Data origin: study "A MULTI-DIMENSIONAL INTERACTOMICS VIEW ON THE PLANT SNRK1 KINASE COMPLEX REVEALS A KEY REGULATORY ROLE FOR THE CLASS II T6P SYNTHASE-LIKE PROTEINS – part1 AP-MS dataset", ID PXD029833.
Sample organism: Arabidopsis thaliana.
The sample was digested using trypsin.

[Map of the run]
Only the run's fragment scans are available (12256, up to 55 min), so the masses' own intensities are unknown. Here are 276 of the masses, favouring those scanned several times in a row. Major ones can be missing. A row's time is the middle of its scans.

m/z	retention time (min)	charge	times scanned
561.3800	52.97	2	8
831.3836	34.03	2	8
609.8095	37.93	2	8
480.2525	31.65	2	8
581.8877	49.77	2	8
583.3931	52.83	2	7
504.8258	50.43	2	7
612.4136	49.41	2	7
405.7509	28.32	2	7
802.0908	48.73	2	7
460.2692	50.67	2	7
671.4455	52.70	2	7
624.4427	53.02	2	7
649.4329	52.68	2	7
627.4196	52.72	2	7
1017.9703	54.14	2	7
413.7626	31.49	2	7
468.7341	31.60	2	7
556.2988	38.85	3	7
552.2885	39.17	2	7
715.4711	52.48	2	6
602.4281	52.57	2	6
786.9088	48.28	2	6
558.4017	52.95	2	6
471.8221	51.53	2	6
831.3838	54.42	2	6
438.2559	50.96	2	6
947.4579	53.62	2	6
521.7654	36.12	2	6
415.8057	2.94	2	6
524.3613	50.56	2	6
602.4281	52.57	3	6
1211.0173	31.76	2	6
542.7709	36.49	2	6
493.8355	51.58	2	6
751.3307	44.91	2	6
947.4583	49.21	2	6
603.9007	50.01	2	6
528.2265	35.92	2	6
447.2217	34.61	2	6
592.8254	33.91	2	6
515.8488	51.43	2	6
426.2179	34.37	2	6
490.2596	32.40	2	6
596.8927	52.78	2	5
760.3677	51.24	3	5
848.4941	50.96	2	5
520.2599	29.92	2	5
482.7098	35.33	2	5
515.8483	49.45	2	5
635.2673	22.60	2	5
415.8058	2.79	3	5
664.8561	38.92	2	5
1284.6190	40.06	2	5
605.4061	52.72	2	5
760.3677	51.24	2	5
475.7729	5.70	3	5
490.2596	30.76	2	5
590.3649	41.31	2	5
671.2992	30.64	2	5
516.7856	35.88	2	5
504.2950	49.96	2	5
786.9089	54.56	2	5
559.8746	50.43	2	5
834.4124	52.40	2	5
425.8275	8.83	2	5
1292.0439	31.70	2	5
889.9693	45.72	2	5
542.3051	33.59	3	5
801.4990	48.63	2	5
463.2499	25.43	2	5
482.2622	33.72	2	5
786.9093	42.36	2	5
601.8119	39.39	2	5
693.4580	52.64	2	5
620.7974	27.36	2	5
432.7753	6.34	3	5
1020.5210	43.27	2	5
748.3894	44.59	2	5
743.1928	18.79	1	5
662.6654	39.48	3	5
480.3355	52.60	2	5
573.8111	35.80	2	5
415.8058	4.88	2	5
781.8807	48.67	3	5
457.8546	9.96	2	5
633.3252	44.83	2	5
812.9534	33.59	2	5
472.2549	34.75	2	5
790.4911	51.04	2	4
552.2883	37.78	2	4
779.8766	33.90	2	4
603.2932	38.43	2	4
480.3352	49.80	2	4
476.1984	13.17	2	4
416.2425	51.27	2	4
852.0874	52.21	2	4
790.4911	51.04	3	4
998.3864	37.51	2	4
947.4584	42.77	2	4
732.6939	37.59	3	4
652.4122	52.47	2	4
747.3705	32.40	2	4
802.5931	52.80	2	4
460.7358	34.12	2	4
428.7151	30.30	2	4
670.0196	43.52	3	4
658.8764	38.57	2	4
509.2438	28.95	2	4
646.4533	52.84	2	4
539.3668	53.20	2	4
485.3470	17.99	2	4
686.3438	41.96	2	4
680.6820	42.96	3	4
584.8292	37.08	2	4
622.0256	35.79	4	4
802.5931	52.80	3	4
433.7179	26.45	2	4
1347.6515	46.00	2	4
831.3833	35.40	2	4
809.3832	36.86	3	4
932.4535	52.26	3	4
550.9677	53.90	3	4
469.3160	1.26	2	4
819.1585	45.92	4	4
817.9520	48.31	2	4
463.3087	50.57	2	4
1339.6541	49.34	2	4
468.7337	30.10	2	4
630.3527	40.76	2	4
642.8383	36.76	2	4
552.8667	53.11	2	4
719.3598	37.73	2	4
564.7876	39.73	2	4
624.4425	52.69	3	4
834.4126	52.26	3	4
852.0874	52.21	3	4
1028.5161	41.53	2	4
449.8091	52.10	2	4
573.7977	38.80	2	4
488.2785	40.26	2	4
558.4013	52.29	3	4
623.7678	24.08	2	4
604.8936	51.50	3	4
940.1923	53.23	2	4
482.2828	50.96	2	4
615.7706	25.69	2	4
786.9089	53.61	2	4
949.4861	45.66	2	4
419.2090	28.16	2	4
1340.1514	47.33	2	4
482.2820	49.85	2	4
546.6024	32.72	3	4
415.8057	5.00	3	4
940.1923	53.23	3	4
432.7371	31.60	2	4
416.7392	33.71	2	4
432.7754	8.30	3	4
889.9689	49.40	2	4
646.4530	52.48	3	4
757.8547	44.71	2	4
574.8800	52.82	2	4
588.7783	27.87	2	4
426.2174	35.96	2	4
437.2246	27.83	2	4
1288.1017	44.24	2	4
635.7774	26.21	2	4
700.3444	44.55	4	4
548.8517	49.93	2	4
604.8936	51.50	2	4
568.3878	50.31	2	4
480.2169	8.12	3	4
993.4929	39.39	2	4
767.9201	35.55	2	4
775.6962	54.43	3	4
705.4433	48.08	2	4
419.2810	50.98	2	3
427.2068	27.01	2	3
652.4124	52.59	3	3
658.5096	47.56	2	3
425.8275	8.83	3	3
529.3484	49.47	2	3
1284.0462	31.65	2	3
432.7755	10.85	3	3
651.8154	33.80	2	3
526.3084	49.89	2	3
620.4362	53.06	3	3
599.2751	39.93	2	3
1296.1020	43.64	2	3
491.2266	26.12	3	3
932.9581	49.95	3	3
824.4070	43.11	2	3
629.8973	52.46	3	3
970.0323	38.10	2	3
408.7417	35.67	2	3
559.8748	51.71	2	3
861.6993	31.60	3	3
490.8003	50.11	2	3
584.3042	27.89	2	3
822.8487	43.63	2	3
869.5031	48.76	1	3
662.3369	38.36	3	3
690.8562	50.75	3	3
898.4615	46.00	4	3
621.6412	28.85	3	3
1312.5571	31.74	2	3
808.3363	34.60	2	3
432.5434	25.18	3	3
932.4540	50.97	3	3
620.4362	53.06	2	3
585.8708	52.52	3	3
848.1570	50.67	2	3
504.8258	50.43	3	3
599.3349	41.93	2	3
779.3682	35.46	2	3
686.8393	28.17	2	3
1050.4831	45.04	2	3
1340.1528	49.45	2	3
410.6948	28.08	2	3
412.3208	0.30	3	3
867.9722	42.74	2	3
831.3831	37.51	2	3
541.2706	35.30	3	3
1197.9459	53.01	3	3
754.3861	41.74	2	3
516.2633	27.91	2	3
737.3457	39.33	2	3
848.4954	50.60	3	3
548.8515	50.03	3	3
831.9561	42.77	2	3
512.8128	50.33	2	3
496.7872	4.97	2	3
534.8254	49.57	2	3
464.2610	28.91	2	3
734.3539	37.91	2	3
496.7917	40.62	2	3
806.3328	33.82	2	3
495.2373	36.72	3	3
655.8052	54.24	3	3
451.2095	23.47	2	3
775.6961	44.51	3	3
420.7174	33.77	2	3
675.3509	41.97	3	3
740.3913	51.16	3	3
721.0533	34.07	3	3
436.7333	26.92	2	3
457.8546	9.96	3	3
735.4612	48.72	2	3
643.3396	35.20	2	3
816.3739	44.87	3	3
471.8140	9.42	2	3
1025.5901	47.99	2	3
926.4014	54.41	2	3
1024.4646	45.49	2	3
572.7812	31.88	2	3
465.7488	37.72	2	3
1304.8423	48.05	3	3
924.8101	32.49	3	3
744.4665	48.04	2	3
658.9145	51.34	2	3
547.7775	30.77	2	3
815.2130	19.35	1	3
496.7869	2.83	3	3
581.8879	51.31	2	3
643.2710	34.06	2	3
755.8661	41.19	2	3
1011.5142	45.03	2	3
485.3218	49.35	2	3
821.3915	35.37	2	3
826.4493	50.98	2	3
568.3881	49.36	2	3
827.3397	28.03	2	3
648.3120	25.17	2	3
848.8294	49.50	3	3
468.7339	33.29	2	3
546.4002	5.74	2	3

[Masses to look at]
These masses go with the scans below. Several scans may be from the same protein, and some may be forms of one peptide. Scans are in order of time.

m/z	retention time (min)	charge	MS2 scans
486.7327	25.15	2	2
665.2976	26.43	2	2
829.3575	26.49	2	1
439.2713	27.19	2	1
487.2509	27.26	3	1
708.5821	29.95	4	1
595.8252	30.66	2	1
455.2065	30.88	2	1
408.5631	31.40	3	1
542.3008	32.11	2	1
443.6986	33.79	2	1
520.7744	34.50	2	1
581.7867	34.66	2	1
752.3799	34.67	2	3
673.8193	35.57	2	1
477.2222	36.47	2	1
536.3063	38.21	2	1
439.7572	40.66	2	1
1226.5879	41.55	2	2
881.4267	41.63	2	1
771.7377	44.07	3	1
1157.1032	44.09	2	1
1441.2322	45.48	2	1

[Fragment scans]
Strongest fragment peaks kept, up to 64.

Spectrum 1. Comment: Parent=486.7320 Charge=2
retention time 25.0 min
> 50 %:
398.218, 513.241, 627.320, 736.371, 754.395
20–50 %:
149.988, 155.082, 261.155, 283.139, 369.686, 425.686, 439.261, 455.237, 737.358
Best candidate: AM(ox)QIDHGGK
Est. probability: 0.99
Protein: Heavy metal-associated isoprenylated plant protein 33 (HIPP33, F4JZL7)
Peak identities: 736.37 y7-H2O, 398.22 y4, 754.40 y7, 513.24 y5, 737.36 y7-NH3, 155.08 b2-CH4SO, 283.14 b3-CH4SO, 261.16 y3

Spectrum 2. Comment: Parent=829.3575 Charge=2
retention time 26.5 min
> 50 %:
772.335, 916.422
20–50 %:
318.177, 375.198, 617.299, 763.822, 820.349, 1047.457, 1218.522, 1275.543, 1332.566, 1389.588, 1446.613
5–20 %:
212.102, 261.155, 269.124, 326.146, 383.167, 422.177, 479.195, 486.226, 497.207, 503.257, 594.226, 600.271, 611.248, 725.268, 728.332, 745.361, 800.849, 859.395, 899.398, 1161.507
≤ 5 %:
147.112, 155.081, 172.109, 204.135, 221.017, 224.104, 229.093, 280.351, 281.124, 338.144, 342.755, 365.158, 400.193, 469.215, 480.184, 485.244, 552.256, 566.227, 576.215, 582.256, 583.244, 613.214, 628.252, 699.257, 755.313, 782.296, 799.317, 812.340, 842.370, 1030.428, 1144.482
Best candidate: GGPGGGGGNMGNQNQGGGGK
Est. probability: 0.99
Protein: Heavy metal-associated isoprenylated plant protein 33 (HIPP33, F4JZL7)
Peak identities: 772.34 y18^2+, 916.42 y10, 375.20 y5, 820.35 precursor-H2O^2+, 1047.46 y11, 1332.57 y15, 1275.54 y14, 1389.59 y16, 1446.61 y17, 318.18 y4, 617.30 y7, 763.82 y18-NH3^2+, 1218.52 y13, 326.15 b5, 383.17 b6, 486.23 y6-NH3, 1161.51 y12, 745.36 y8, 503.26 y6, 859.40 y9, 261.16 y3, 899.40 y10-NH3, 269.12 b4, 725.27 b10-NH3, 422.18 b7-H2O, 611.25 b9, 479.20 b8-H2O, 594.23 b9-NH3, 497.21 b8, 600.27 y7-NH3, 728.33 y8-NH3, 212.10 b3, 800.85 y19^2+, 365.16 b6-H2O, 204.14 y2, 147.11 y1, 842.37 y9-NH3, 1144.48 y12-NH3, 799.32 b11, 1030.43 y11-NH3, 469.22 a8, 155.08 int GP, 782.30 b11-NH3, 229.09 int GGN

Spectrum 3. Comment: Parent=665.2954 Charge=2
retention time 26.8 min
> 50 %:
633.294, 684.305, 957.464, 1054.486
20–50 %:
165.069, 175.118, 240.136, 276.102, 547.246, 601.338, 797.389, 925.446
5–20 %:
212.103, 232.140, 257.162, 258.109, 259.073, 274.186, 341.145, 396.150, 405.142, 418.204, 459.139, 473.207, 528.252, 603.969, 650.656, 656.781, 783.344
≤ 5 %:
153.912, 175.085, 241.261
Best candidate: M(ox)QEQLHENER
Est. probability: 0.99
Protein: DUF7725 domain-containing protein (At5g53620, A0A178UAS7)
Peak identities: 684.31 y5, 1054.49 y8, 633.29 precursor-CH4SO^2+, 547.25 y4, 925.45 y7, 797.39 y6, 175.12 y1, 276.10 b2, 418.20 y3, 783.34 b6, 656.78 precursor-NH3^2+, 212.10 b2-CH4SO, 405.14 b3, 259.07 b2-NH3, 341.15 b3-CH4SO, 258.11 int QE

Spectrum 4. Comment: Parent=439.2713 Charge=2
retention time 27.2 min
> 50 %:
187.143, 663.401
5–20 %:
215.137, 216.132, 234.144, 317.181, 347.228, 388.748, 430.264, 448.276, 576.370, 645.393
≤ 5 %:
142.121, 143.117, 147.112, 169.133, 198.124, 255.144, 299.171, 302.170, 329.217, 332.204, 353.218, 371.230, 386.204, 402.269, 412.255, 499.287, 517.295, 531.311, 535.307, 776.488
Best candidate: TLKSLTSK
Est. probability: 0.98
Protein: Pentatricopeptide repeat-containing protein At1g11630, mitochondrial (At1g11630, Q9SAB4)
Peak identities: 187.14 a2, 663.40 y6, 430.26 b4, 645.39 y6-H2O, 448.28 y4, 215.14 b2, 234.14 y2, 216.13 y2-H2O, 388.75 y7^2+, 317.18 y3-H2O, 412.26 b4-H2O, 517.30 y5-H2O, 147.11 y1, 776.49 y7, 535.31 y5, 402.27 a4, 302.17 int SLT, 332.20 y6^2+, 329.22 int LKS

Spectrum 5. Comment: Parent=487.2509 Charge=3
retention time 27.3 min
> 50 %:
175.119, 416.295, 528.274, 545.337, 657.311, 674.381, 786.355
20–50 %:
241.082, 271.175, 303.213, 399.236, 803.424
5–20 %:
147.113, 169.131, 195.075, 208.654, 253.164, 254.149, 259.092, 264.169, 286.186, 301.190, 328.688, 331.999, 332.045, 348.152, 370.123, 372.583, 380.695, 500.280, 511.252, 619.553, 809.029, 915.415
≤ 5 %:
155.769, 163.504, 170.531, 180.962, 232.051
Best candidate: K(me)QQEEEEELKR
Est. probability: 0.90
Protein: U1-type domain-containing protein (C24_LOCUS11720, A0A5S9XA42)
Peak identities: 674.38 y5, 545.34 y4, 528.27 b4, 416.30 y3, 175.12 y1, 657.31 b5, 786.36 b6, 803.42 y6, 399.24 b3, 303.21 y2, 241.08 int EE-H2O, 271.18 b2, 328.69 y5-H2O^2+, 915.42 b7, 264.17 y4-H2O^2+, 500.28 a4, 253.16 b2-H2O, 208.65 y3^2+, 511.25 b4-NH3, 286.19 y2-NH3, 259.09 int EE, 254.15 b2-NH3

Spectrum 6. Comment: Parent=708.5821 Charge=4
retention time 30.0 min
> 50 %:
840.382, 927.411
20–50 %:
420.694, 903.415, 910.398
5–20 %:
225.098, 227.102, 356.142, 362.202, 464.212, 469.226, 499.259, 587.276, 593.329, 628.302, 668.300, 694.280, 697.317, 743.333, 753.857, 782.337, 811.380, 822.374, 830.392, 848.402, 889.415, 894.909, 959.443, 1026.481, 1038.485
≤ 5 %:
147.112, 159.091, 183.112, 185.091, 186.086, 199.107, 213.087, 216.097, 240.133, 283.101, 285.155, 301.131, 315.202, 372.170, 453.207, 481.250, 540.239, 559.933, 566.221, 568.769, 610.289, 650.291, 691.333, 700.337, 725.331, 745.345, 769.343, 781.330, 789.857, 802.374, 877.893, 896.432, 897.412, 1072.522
Best candidate: LDSHSQNQKPEELNGQVSPDEHSGAK
Est. probability: 0.99
Protein: DUF7725 domain-containing protein (At5g53620, A0A178UAS7)
Peak identities: 840.38 y8, 927.41 y9, 903.42 b16^2+, 420.69 y8^2+, 910.40 b8, 1026.48 y10, 753.86 b13^2+, 697.32 b12^2+, 628.30 y6, 464.21 y9^2+, 743.33 y7, 1038.49 b9, 894.91 b16-NH3^2+, 356.14 int PEE, 782.34 b7, 822.37 y8-H2O, 830.39 b15-H2O^2+, 227.10 int PE, 499.26 y5, 469.23 int PEEL, 362.20 y4, 225.10 int SH, 668.30 b6, 559.93 b15^3+, 540.24 b5, 147.11 y1, 453.21 b4, 897.41 y17^2+, 745.35 b13-NH3^2+, 610.29 y6-H2O, 566.22 int PDEHS, 802.37 b14-NH3^2+, 199.11 int PE-CO, 481.25 y5-H2O, 568.77 y11-H2O^2+, 186.09 int GQ, 372.17 y7^2+, 216.10 int SQ, 213.09 int PD, 650.29 b6-H2O, 185.09 int SP, 285.16 int LNG

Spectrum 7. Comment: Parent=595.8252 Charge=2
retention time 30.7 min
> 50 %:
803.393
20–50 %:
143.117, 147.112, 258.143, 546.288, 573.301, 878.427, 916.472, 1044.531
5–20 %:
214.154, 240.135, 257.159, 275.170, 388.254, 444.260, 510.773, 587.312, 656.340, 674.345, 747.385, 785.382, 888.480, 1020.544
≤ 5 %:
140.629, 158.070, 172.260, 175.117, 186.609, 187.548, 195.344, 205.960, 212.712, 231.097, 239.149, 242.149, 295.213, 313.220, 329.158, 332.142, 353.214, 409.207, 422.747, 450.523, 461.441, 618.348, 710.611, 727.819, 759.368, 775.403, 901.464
Best candidate: VAK(me)METELQK
Est. probability: 0.90
Protein: Protein FLX-like 2 (FLXL2, Q84TD8)
Peak identities: 803.39 b7, 916.47 b8, 143.12 a2, 258.14 y2-NH3, 1044.53 b9, 573.30 b5, 147.11 y1, 546.29 y9^2+, 878.43 y7, 257.16 y2-H2O, 674.35 b6, 587.31 precursor-NH3^2+, 888.48 a8, 785.38 b7-H2O, 275.17 y2, 747.39 y6, 214.15 int AK(me), 388.25 y3, 510.77 y8^2+, 1020.54 y8, 444.26 b4, 656.34 b6-H2O, 618.35 y5, 242.15 int LQ, 775.40 a7, 313.22 b3, 295.21 b3-H2O, 231.10 int ET

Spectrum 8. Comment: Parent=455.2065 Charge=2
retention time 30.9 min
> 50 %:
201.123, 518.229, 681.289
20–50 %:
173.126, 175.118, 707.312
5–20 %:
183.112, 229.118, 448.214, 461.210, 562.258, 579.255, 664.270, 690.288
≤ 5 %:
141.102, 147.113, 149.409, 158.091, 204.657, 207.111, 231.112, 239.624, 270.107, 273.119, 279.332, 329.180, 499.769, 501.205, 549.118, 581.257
Best candidate: DLYGGNDR
Est. probability: 0.95
Protein: hypothetical protein (AN1_LOCUS26742, A0A654GF01)
Peak identities: 681.29 y6, 518.23 y5, 201.12 a2, 175.12 y1, 461.21 y4, 229.12 b2, 664.27 y6-NH3, 158.09 y1-NH3, 231.11 y4^2+, 501.21 y5-NH3, 273.12 y2-NH3

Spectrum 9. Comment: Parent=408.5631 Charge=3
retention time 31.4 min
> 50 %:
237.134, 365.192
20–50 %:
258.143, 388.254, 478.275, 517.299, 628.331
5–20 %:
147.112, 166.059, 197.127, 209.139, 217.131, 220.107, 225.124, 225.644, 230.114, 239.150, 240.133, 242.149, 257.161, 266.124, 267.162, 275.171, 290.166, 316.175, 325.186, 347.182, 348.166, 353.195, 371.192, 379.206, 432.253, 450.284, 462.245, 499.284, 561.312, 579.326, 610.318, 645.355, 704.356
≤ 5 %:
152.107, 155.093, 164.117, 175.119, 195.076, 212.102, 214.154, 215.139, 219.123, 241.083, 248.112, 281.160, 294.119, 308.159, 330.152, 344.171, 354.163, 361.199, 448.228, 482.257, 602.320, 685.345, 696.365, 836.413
Best candidate: VHQLTQELQK
Est. probability: 0.99
Protein: Protein FLX-like 2 (FLXL2, Q84TD8)
Peak identities: 365.19 b3, 237.13 b2, 628.33 y5-NH3, 258.14 y2-NH3, 517.30 y4, 388.25 y3, 478.28 b4, 645.36 y5, 257.16 y2-H2O, 561.31 b5-H2O, 242.15 int QL, 275.17 y2, 266.12 int HQ, 147.11 y1, 197.13 int LT-H2O, 499.28 y4-H2O, 371.19 int QEL, 290.17 b5^2+, 348.17 b3-NH3, 379.21 int HQL, 450.28 a4, 209.14 a2, 347.18 b3-H2O, 579.33 b5, 230.11 int TQ, 836.41 b7, 219.12 b2-H2O, 215.14 int LT, 214.15 int QL-CO, 281.16 b5-H2O^2+, 212.10 int TQ-H2O

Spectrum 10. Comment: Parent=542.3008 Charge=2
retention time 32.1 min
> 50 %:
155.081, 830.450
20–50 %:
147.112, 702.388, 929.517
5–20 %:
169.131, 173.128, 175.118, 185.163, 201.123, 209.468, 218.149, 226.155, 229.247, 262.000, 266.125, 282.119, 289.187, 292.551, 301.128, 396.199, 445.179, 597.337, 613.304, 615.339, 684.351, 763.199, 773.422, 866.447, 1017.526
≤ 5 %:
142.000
Best candidate: GPVGAHYLAAK
Est. probability: 0.99
Protein: Glucose-6-phosphate 1-dehydrogenase 2, chloroplastic (G6PD2, Q9FY99) (or a close relative)
Peak identities: 830.45 y8, 155.08 b2, 929.52 y9, 702.39 y6, 147.11 y1, 866.45 b9, 289.19 y3, 266.13 int GAH, 201.12 y2-NH3, 226.16 a3, 773.42 y7, 218.15 y2, 301.13 int HY

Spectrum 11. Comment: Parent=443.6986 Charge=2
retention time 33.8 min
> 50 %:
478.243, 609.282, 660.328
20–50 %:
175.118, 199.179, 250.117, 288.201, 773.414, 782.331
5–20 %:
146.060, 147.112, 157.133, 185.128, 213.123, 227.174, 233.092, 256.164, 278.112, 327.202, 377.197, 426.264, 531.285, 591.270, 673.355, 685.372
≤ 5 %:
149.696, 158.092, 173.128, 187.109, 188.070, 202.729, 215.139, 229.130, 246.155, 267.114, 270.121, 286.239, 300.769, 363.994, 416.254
Best candidate: NYMTMAR
Est. probability: 0.99
Protein: Protein FLX-like 2 (FLXL2, Q84TD8)
Peak identities: 609.28 y5, 478.24 y4, 250.12 a2, 175.12 y1, 233.09 int MT, 377.20 y3, 278.11 b2, 591.27 y5-H2O, 246.16 y2, 158.09 y1-NH3, 229.13 y2-NH3

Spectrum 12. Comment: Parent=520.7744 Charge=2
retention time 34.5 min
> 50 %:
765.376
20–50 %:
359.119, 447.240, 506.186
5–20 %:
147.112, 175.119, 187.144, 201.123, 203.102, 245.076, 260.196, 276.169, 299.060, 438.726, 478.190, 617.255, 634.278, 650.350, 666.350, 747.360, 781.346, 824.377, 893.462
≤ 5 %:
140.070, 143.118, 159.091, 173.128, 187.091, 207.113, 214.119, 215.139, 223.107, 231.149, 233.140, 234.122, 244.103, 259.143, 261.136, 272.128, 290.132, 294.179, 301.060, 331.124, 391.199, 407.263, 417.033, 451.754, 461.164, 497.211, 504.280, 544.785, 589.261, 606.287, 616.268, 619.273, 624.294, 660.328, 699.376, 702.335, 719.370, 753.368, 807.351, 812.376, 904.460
Best candidate: FKDENFIK
Est. probability: 0.99
Protein: Peptidyl-prolyl cis-trans isomerase CYP19-1 (CYP19-1, Q38900) (or a close relative)
Peak identities: 765.38 y6, 359.12 int DEN, 506.19 int DENF, 447.24 y7^2+, 147.11 y1, 893.46 y7, 650.35 y5, 781.35 b6, 260.20 y2, 634.28 b5, 276.17 b2, 438.73 y7-NH3^2+, 617.26 b5-NH3, 747.36 y6-H2O, 245.08 int DE, 391.20 b3, 259.14 b2-NH3, 407.26 y3, 504.28 y4-NH3, 606.29 a5, 616.27 b5-H2O

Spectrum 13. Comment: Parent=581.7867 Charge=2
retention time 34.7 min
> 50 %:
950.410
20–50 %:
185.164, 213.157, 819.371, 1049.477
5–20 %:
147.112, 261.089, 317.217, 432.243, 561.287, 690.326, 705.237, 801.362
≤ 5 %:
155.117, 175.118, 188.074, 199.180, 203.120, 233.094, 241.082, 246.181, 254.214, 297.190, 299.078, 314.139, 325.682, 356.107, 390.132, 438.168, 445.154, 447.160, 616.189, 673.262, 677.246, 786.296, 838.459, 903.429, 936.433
Best candidate: IVMEEEDAVK
Est. probability: 0.99
Protein: Cleavage and polyadenylation specificity factor subunit 3-I (CPSF73-I, Q9C952)
Peak identities: 950.41 y8, 185.16 a2, 819.37 y7, 213.16 b2, 1049.48 y9, 690.33 y6, 801.36 y7-H2O, 561.29 y5, 317.22 y3, 432.24 y4, 147.11 y1, 261.09 int ME, 246.18 y2, 233.09 int ME-CO, 445.15 int EEDA, 390.13 int MEE

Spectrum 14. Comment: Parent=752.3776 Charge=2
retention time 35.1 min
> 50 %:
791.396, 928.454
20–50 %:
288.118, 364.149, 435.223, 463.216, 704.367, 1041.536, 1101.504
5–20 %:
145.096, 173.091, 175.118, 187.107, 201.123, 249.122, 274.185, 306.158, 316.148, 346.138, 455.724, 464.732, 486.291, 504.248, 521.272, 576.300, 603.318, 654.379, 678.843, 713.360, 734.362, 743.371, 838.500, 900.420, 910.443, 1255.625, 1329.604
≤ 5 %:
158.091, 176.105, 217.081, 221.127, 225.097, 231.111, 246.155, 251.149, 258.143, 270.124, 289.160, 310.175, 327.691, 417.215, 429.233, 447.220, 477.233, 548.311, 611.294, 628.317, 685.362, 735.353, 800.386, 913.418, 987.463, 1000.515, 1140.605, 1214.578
Best candidate: none found

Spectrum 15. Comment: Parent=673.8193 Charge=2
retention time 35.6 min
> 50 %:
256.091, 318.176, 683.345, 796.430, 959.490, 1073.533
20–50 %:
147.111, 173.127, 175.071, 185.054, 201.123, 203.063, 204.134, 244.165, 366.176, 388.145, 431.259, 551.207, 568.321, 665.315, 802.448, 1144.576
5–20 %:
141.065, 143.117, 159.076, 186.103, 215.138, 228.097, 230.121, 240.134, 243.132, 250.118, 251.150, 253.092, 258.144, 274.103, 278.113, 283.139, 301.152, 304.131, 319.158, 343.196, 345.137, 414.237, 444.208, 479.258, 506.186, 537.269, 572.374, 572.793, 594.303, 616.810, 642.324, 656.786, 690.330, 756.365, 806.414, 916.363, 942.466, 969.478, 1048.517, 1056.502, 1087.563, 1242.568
Best candidate: DSANYLDHINGK
Est. probability: 0.99
Protein: U1-type domain-containing protein (C24_LOCUS11720, A0A5S9XA42)
Peak identities: 796.43 y7, 959.49 y8, 256.09 b3-H2O, 683.35 y6, 1073.53 y9, 318.18 y3, 185.05 b2-H2O, 568.32 y5, 203.06 b2, 1144.58 y10, 175.07 a2, 204.13 y2, 366.18 int LDH, 388.15 b4, 551.21 b5, 147.11 y1, 431.26 y4, 942.47 y8-NH3, 1056.50 y9-NH3, 274.10 b3, 250.12 int NY-CO, 537.27 y9^2+, 253.09 int DH, 572.79 y10^2+, 278.11 int NY, 479.26 int LDHI, 141.07 int SA-H2O, 159.08 int SA, 251.15 int HI, 301.15 y3-NH3, 414.24 y4-NH3

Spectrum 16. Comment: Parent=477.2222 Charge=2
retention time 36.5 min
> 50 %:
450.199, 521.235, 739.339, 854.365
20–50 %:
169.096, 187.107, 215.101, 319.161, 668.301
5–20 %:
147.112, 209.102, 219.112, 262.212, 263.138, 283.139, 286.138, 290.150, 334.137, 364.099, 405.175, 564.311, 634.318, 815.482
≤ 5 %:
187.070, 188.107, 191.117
Best candidate: VDAFAMGDK
Est. probability: 0.99
Protein: hypothetical protein (AN1_LOCUS26742, A0A654GF01)
Peak identities: 854.37 y8, 739.34 y7, 521.24 y5, 450.20 y4, 215.10 b2, 668.30 y6, 319.16 y3, 187.11 a2, 147.11 y1, 405.18 int DAFA, 219.11 int AF, 286.14 b3, 334.14 int DAF, 290.15 int AFA, 191.12 int AF-CO, 187.07 int DA

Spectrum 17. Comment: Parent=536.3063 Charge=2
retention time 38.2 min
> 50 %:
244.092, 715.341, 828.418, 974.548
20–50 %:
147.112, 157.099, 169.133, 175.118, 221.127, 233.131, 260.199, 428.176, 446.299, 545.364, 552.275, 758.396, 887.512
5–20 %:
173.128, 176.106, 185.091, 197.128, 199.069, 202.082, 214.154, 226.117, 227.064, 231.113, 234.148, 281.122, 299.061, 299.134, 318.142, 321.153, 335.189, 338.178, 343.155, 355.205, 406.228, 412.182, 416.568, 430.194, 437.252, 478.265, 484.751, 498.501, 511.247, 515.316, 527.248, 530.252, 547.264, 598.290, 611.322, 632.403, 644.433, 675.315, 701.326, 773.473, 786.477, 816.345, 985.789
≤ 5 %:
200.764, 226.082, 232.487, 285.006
Best candidate: PSNEVVSVLK
Est. probability: 0.99
Protein: Probable alpha,alpha-trehalose-phosphate synthase [UDP-forming] 8 (TPS8, Q0WUI9)
Peak identities: 974.55 y9, 887.51 y8, 157.10 a2, 260.20 y2, 446.30 y4, 147.11 y1, 545.36 y5, 428.18 b4, 644.43 y6, 773.47 y7, 185.09 b2, 299.13 b3, 430.19 int SNEV, 527.25 b5, 281.12 b3-H2O

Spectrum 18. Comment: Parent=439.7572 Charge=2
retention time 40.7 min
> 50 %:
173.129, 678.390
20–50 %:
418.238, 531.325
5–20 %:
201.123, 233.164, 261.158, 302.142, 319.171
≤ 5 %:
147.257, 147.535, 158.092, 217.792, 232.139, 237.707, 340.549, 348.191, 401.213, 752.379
Best candidate: TVFIVSGR
Est. probability: 0.99
Protein: Probable alpha,alpha-trehalose-phosphate synthase [UDP-forming] 8 (TPS8, Q0WUI9)
Peak identities: 678.39 y6, 173.13 a2, 418.24 y4, 531.33 y5, 233.16 int FI-CO, 319.17 y3, 201.12 b2, 302.14 y3-NH3, 261.16 int FI, 348.19 b3, 158.09 y1-NH3, 401.21 y4-NH3, 232.14 y2

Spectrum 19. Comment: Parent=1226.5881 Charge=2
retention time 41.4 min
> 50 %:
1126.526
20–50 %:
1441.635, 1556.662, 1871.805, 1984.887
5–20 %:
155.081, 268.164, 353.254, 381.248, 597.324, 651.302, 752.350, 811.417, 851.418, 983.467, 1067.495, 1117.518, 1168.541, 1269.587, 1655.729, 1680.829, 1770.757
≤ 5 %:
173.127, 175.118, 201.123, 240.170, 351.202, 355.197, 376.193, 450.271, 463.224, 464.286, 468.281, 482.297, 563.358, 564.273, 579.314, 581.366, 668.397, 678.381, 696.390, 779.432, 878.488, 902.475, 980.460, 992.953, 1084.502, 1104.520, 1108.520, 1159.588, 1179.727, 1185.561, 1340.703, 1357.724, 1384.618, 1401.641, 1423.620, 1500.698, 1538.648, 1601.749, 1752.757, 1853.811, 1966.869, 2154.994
Best candidate: TVPGIITDVDGDTTSEVTSTSGGSR
Est. probability: 0.99
Protein: Probable alpha,alpha-trehalose-phosphate synthase [UDP-forming] 8 (TPS8, Q0WUI9)
Peak identities: 1126.53 y23^2+, 1871.81 y19, 1556.66 y16, 1441.64 y15, 1984.89 y20, 1770.76 y18, 268.16 int PGI, 1655.73 y17, 1269.59 y13, 1117.52 y23-H2O^2+, 752.35 y8, 597.32 int PGIITD, 381.25 int PGII, 155.08 int PG, 1067.50 y11, 1168.54 y12, 651.30 y7, 851.42 y9, 1384.62 y14, 463.22 y5, 980.46 y10, 564.27 y6, 482.30 int PGIIT, 173.13 a2, 2154.99 y22, 468.28 b5, 376.19 y4, 450.27 b5-H2O, 1423.62 y15-H2O, 1601.75 b16, 1538.65 y16-H2O, 201.12 b2, 1966.87 y20-H2O, 878.49 b9-H2O, 563.36 b6-H2O, 1752.76 y18-H2O, 175.12 y1, 992.95 y20^2+, 355.20 b4, 581.37 b6, 779.43 b8-H2O

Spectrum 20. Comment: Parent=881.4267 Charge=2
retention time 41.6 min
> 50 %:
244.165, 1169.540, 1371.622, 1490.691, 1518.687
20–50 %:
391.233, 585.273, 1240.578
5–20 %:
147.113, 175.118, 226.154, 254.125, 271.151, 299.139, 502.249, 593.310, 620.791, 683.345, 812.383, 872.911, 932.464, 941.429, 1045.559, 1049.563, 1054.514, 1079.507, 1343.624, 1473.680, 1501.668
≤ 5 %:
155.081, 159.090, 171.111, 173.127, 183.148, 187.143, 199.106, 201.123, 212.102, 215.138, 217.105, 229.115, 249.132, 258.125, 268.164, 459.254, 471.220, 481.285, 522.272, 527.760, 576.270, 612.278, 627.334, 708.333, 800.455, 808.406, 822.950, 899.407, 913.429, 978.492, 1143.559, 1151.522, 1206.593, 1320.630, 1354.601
Best candidate: NRPLSDEELDAMFPK
Est. probability: 0.99
Protein: hypothetical protein (AN1_LOCUS26742, A0A654GF01)
Peak identities: 1518.69 b13, 244.17 y2, 1490.69 a13, 1371.62 b12, 1169.54 b10, 1240.58 b11, 585.27 b10^2+, 391.23 y3, 941.43 b8, 683.35 b6, 1343.62 a12, 620.79 b11^2+, 872.91 precursor-NH3^2+, 226.15 y2-H2O, 593.31 y5, 147.11 y1, 271.15 b2, 254.13 b2-NH3, 812.38 b7, 1054.51 b9, 1079.51 y9, 1501.67 b13-NH3, 1473.68 y13-H2O, 471.22 b8^2+, 527.76 b9^2+, 201.12 int LS, 522.27 y4, 229.12 int LD, 1354.60 b12-NH3, 1151.52 b10-H2O, 708.33 y6, 913.43 a8, 576.27 b10-H2O^2+, 481.29 b4, 173.13 int LS-CO, 612.28 b11-NH3^2+

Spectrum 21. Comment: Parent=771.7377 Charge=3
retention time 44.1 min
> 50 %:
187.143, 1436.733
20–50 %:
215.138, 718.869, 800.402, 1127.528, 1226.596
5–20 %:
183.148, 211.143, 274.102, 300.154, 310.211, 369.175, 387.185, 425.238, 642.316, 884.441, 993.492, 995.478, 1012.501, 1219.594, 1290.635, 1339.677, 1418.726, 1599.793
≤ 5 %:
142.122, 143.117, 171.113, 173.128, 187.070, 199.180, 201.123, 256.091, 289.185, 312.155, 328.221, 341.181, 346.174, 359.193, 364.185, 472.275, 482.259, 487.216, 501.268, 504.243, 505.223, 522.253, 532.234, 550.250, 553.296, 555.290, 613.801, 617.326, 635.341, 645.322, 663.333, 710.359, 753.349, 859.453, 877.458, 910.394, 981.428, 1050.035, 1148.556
Best candidate: TLLGESLYPLVDQIESEHAAK
Est. probability: 0.99
Protein: Polyadenylate-binding protein 4 (PAB4, O22173)
Peak identities: 1436.73 y13, 187.14 a2, 718.87 y13^2+, 1127.53 y10, 215.14 b2, 800.40 y14^2+, 1226.60 y11, 1599.79 y14, 884.44 y8, 1012.50 y9, 642.32 y6, 425.24 int PLVD, 993.49 y18^2+, 1339.68 y12, 211.14 int PL, 995.48 y9-NH3, 274.10 int GES, 1418.73 y13-H2O, 387.19 int LGES, 183.15 int PL-CO, 300.15 int LGE, 310.21 b3-H2O, 256.09 int GES-H2O, 859.45 b8-H2O, 328.22 b3, 171.11 int LG, 553.30 int PLVDQ, 289.19 y3, 1050.04 y19^2+, 201.12 y2-NH3, 187.07 int GE, 877.46 b8, 753.35 y7-H2O, 143.12 int LG-CO, 613.80 y11^2+, 346.17 int SLY-H2O, 364.19 int SLY, 555.29 y5, 710.36 y13-NH3^2+

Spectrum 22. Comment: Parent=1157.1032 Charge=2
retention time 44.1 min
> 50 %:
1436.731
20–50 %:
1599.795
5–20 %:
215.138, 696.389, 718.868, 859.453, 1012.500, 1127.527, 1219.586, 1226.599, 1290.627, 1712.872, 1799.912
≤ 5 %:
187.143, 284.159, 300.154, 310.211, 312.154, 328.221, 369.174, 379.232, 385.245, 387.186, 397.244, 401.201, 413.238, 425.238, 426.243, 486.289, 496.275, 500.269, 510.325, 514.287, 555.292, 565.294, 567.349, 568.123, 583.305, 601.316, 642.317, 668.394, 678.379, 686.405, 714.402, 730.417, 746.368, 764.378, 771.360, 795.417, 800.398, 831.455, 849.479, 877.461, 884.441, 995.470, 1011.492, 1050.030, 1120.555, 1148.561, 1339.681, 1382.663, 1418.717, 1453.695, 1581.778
The same neutral mass as scan 21, at another charge and at about the same time. The peaks in common include that scan's y10, y11, y12, y13, y13^2+, y14, y14^2+ and y19^2+.
Best candidate: TLLGESLYPLVDQIESEHAAK
Est. probability: 0.99
Protein: Polyadenylate-binding protein 4 (PAB4, O22173)
Peak identities: 1436.73 y13, 1599.80 y14, 1127.53 y10, 1799.91 y16, 1712.87 y15, 1012.50 y9, 859.45 b8-H2O, 696.39 b7-H2O, 1226.60 y11, 718.87 y13^2+, 215.14 b2, 187.14 a2, 642.32 y6, 583.31 b6-H2O, 1418.72 y13-H2O, 1339.68 y12, 771.36 y7, 601.32 b6, 877.46 b8, 800.40 y14^2+, 426.24 y4, 714.40 b7, 300.15 int LGE, 1581.78 y14-H2O, 884.44 y8, 514.29 b5, 387.19 int LGES, 496.28 b5-H2O, 1050.03 y19^2+, 328.22 b3, 995.47 y9-NH3, 686.41 a7, 413.24 int LLGE, 310.21 b3-H2O, 385.25 b4, 486.29 a5, 555.29 y5, 425.24 int PLVD

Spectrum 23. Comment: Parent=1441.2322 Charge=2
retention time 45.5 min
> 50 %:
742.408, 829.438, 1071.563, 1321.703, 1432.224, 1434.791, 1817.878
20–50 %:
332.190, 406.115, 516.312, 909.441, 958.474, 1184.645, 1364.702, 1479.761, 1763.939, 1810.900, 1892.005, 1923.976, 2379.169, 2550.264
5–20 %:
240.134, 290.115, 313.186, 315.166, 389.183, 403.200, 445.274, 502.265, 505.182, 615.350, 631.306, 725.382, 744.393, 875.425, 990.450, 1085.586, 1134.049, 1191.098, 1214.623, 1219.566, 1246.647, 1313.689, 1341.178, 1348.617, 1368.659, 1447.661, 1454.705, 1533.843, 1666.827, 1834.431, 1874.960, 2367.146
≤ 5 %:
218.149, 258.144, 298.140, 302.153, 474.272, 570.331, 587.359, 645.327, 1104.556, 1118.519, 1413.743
Best candidate: VTGMLLEMDQTEVLHLLESPEALNAK
Est. probability: 0.99
Protein: Polyadenylate-binding protein 4 (PAB4, O22173)
Peak identities: 1321.70 y12, 1432.22 precursor-H2O^2+, 829.44 y8, 742.41 y7, 1434.79 y13, 1071.56 y10, 1184.65 y11, 1923.98 b17, 1810.90 b16, 1892.01 y17, 958.47 y9, 332.19 y3, 1763.94 y16, 516.31 y5, 2550.26 b23, 1533.84 y14, 744.39 b7, 1874.96 y17-NH3, 990.45 b9, 445.27 y4, 403.20 int TGML, 615.35 b6, 1447.66 b13, 502.27 b5, 875.43 b8, 240.13 b3-H2O, 1341.18 y24^2+, 389.18 b4, 290.12 int TGM, 1134.05 y20^2+, 1219.57 b11, 1348.62 b12, 315.17 y3-NH3, 725.38 y7-NH3, 298.14 int PEA, 1118.52 b10, 474.27 a5, 258.14 b3, 218.15 y2, 587.36 a6, 302.15 int GML

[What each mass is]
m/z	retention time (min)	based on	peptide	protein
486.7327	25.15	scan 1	AM(ox)QIDHGGK	HIPP33
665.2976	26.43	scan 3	M(ox)QEQLHENER	DUF7725 domain-containing protein (A0A178UAS7)
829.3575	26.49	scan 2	GGPGGGGGNMGNQNQGGGGK	HIPP33
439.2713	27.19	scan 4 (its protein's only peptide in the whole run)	TLKSLTSK	At1g11630 (rests on one peptide)
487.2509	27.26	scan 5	K(me)QQEEEEELKR	U1-type domain-containing protein (A0A5S9XA42)
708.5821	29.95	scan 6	LDSHSQNQKPEELNGQVSPDEHSGAK	DUF7725 domain-containing protein (A0A178UAS7)
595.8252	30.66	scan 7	VAK(me)METELQK	FLXL2
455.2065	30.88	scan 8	DLYGGNDR	hypothetical protein (A0A654GF01)
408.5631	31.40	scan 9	VHQLTQELQK	FLXL2
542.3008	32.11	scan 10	GPVGAHYLAAK	G6PD2 (or a close relative)
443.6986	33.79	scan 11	NYMTMAR	FLXL2
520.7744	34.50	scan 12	FKDENFIK	CYP19-1 (or a close relative)
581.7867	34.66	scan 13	IVMEEEDAVK	CPSF73-I
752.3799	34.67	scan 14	unassigned	-
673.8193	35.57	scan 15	DSANYLDHINGK	U1-type domain-containing protein (A0A5S9XA42)
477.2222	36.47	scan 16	VDAFAMGDK	hypothetical protein (A0A654GF01)
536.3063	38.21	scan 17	PSNEVVSVLK	TPS8
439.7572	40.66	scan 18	TVFIVSGR	TPS8
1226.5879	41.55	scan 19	TVPGIITDVDGDTTSEVTSTSGGSR	TPS8
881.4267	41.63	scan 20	NRPLSDEELDAMFPK	hypothetical protein (A0A654GF01)
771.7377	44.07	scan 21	TLLGESLYPLVDQIESEHAAK	PAB4
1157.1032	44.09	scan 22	TLLGESLYPLVDQIESEHAAK	PAB4
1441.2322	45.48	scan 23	VTGMLLEMDQTEVLHLLESPEALNAK	PAB4

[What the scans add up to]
- Scans 1 and 2: 2 peptides of Heavy metal-associated isoprenylated plant protein 33 (HIPP33, F4JZL7). These scans cover residues 96-104 and 324-343 of its 587 residues.
- Scans 3 and 6: 2 peptides of DUF7725 domain-containing protein (At5g53620, A0A178UAS7). These scans cover residues 125-134 and 503-528 of its 682 residues.
- Scans 5 and 15: 2 peptides of U1-type domain-containing protein (C24_LOCUS11720, A0A5S9XA42). These scans cover residues 94-105 and 152-162 of its 202 residues.
- Scans 7, 9 and 11: 3 peptides of Protein FLX-like 2 (FLXL2, Q84TD8). These scans cover residues 122-131, 160-169 and 218-224 of its 359 residues.
- Scans 8, 16 and 20: 3 peptides of hypothetical protein (AN1_LOCUS26742, A0A654GF01). These scans cover residues 33-40, 120-128 and 360-374 of its 1270 residues.
- Scans 17, 18 and 19: 3 peptides of Probable alpha,alpha-trehalose-phosphate synthase [UDP-forming] 8 (TPS8, Q0WUI9). These scans cover residues 32-56, 607-616 and 625-632 of its 856 residues.
- Scans 21, 22 and 23: 2 peptides of Polyadenylate-binding protein 4 (PAB4, O22173). These scans cover residues 576-622 of its 662 residues.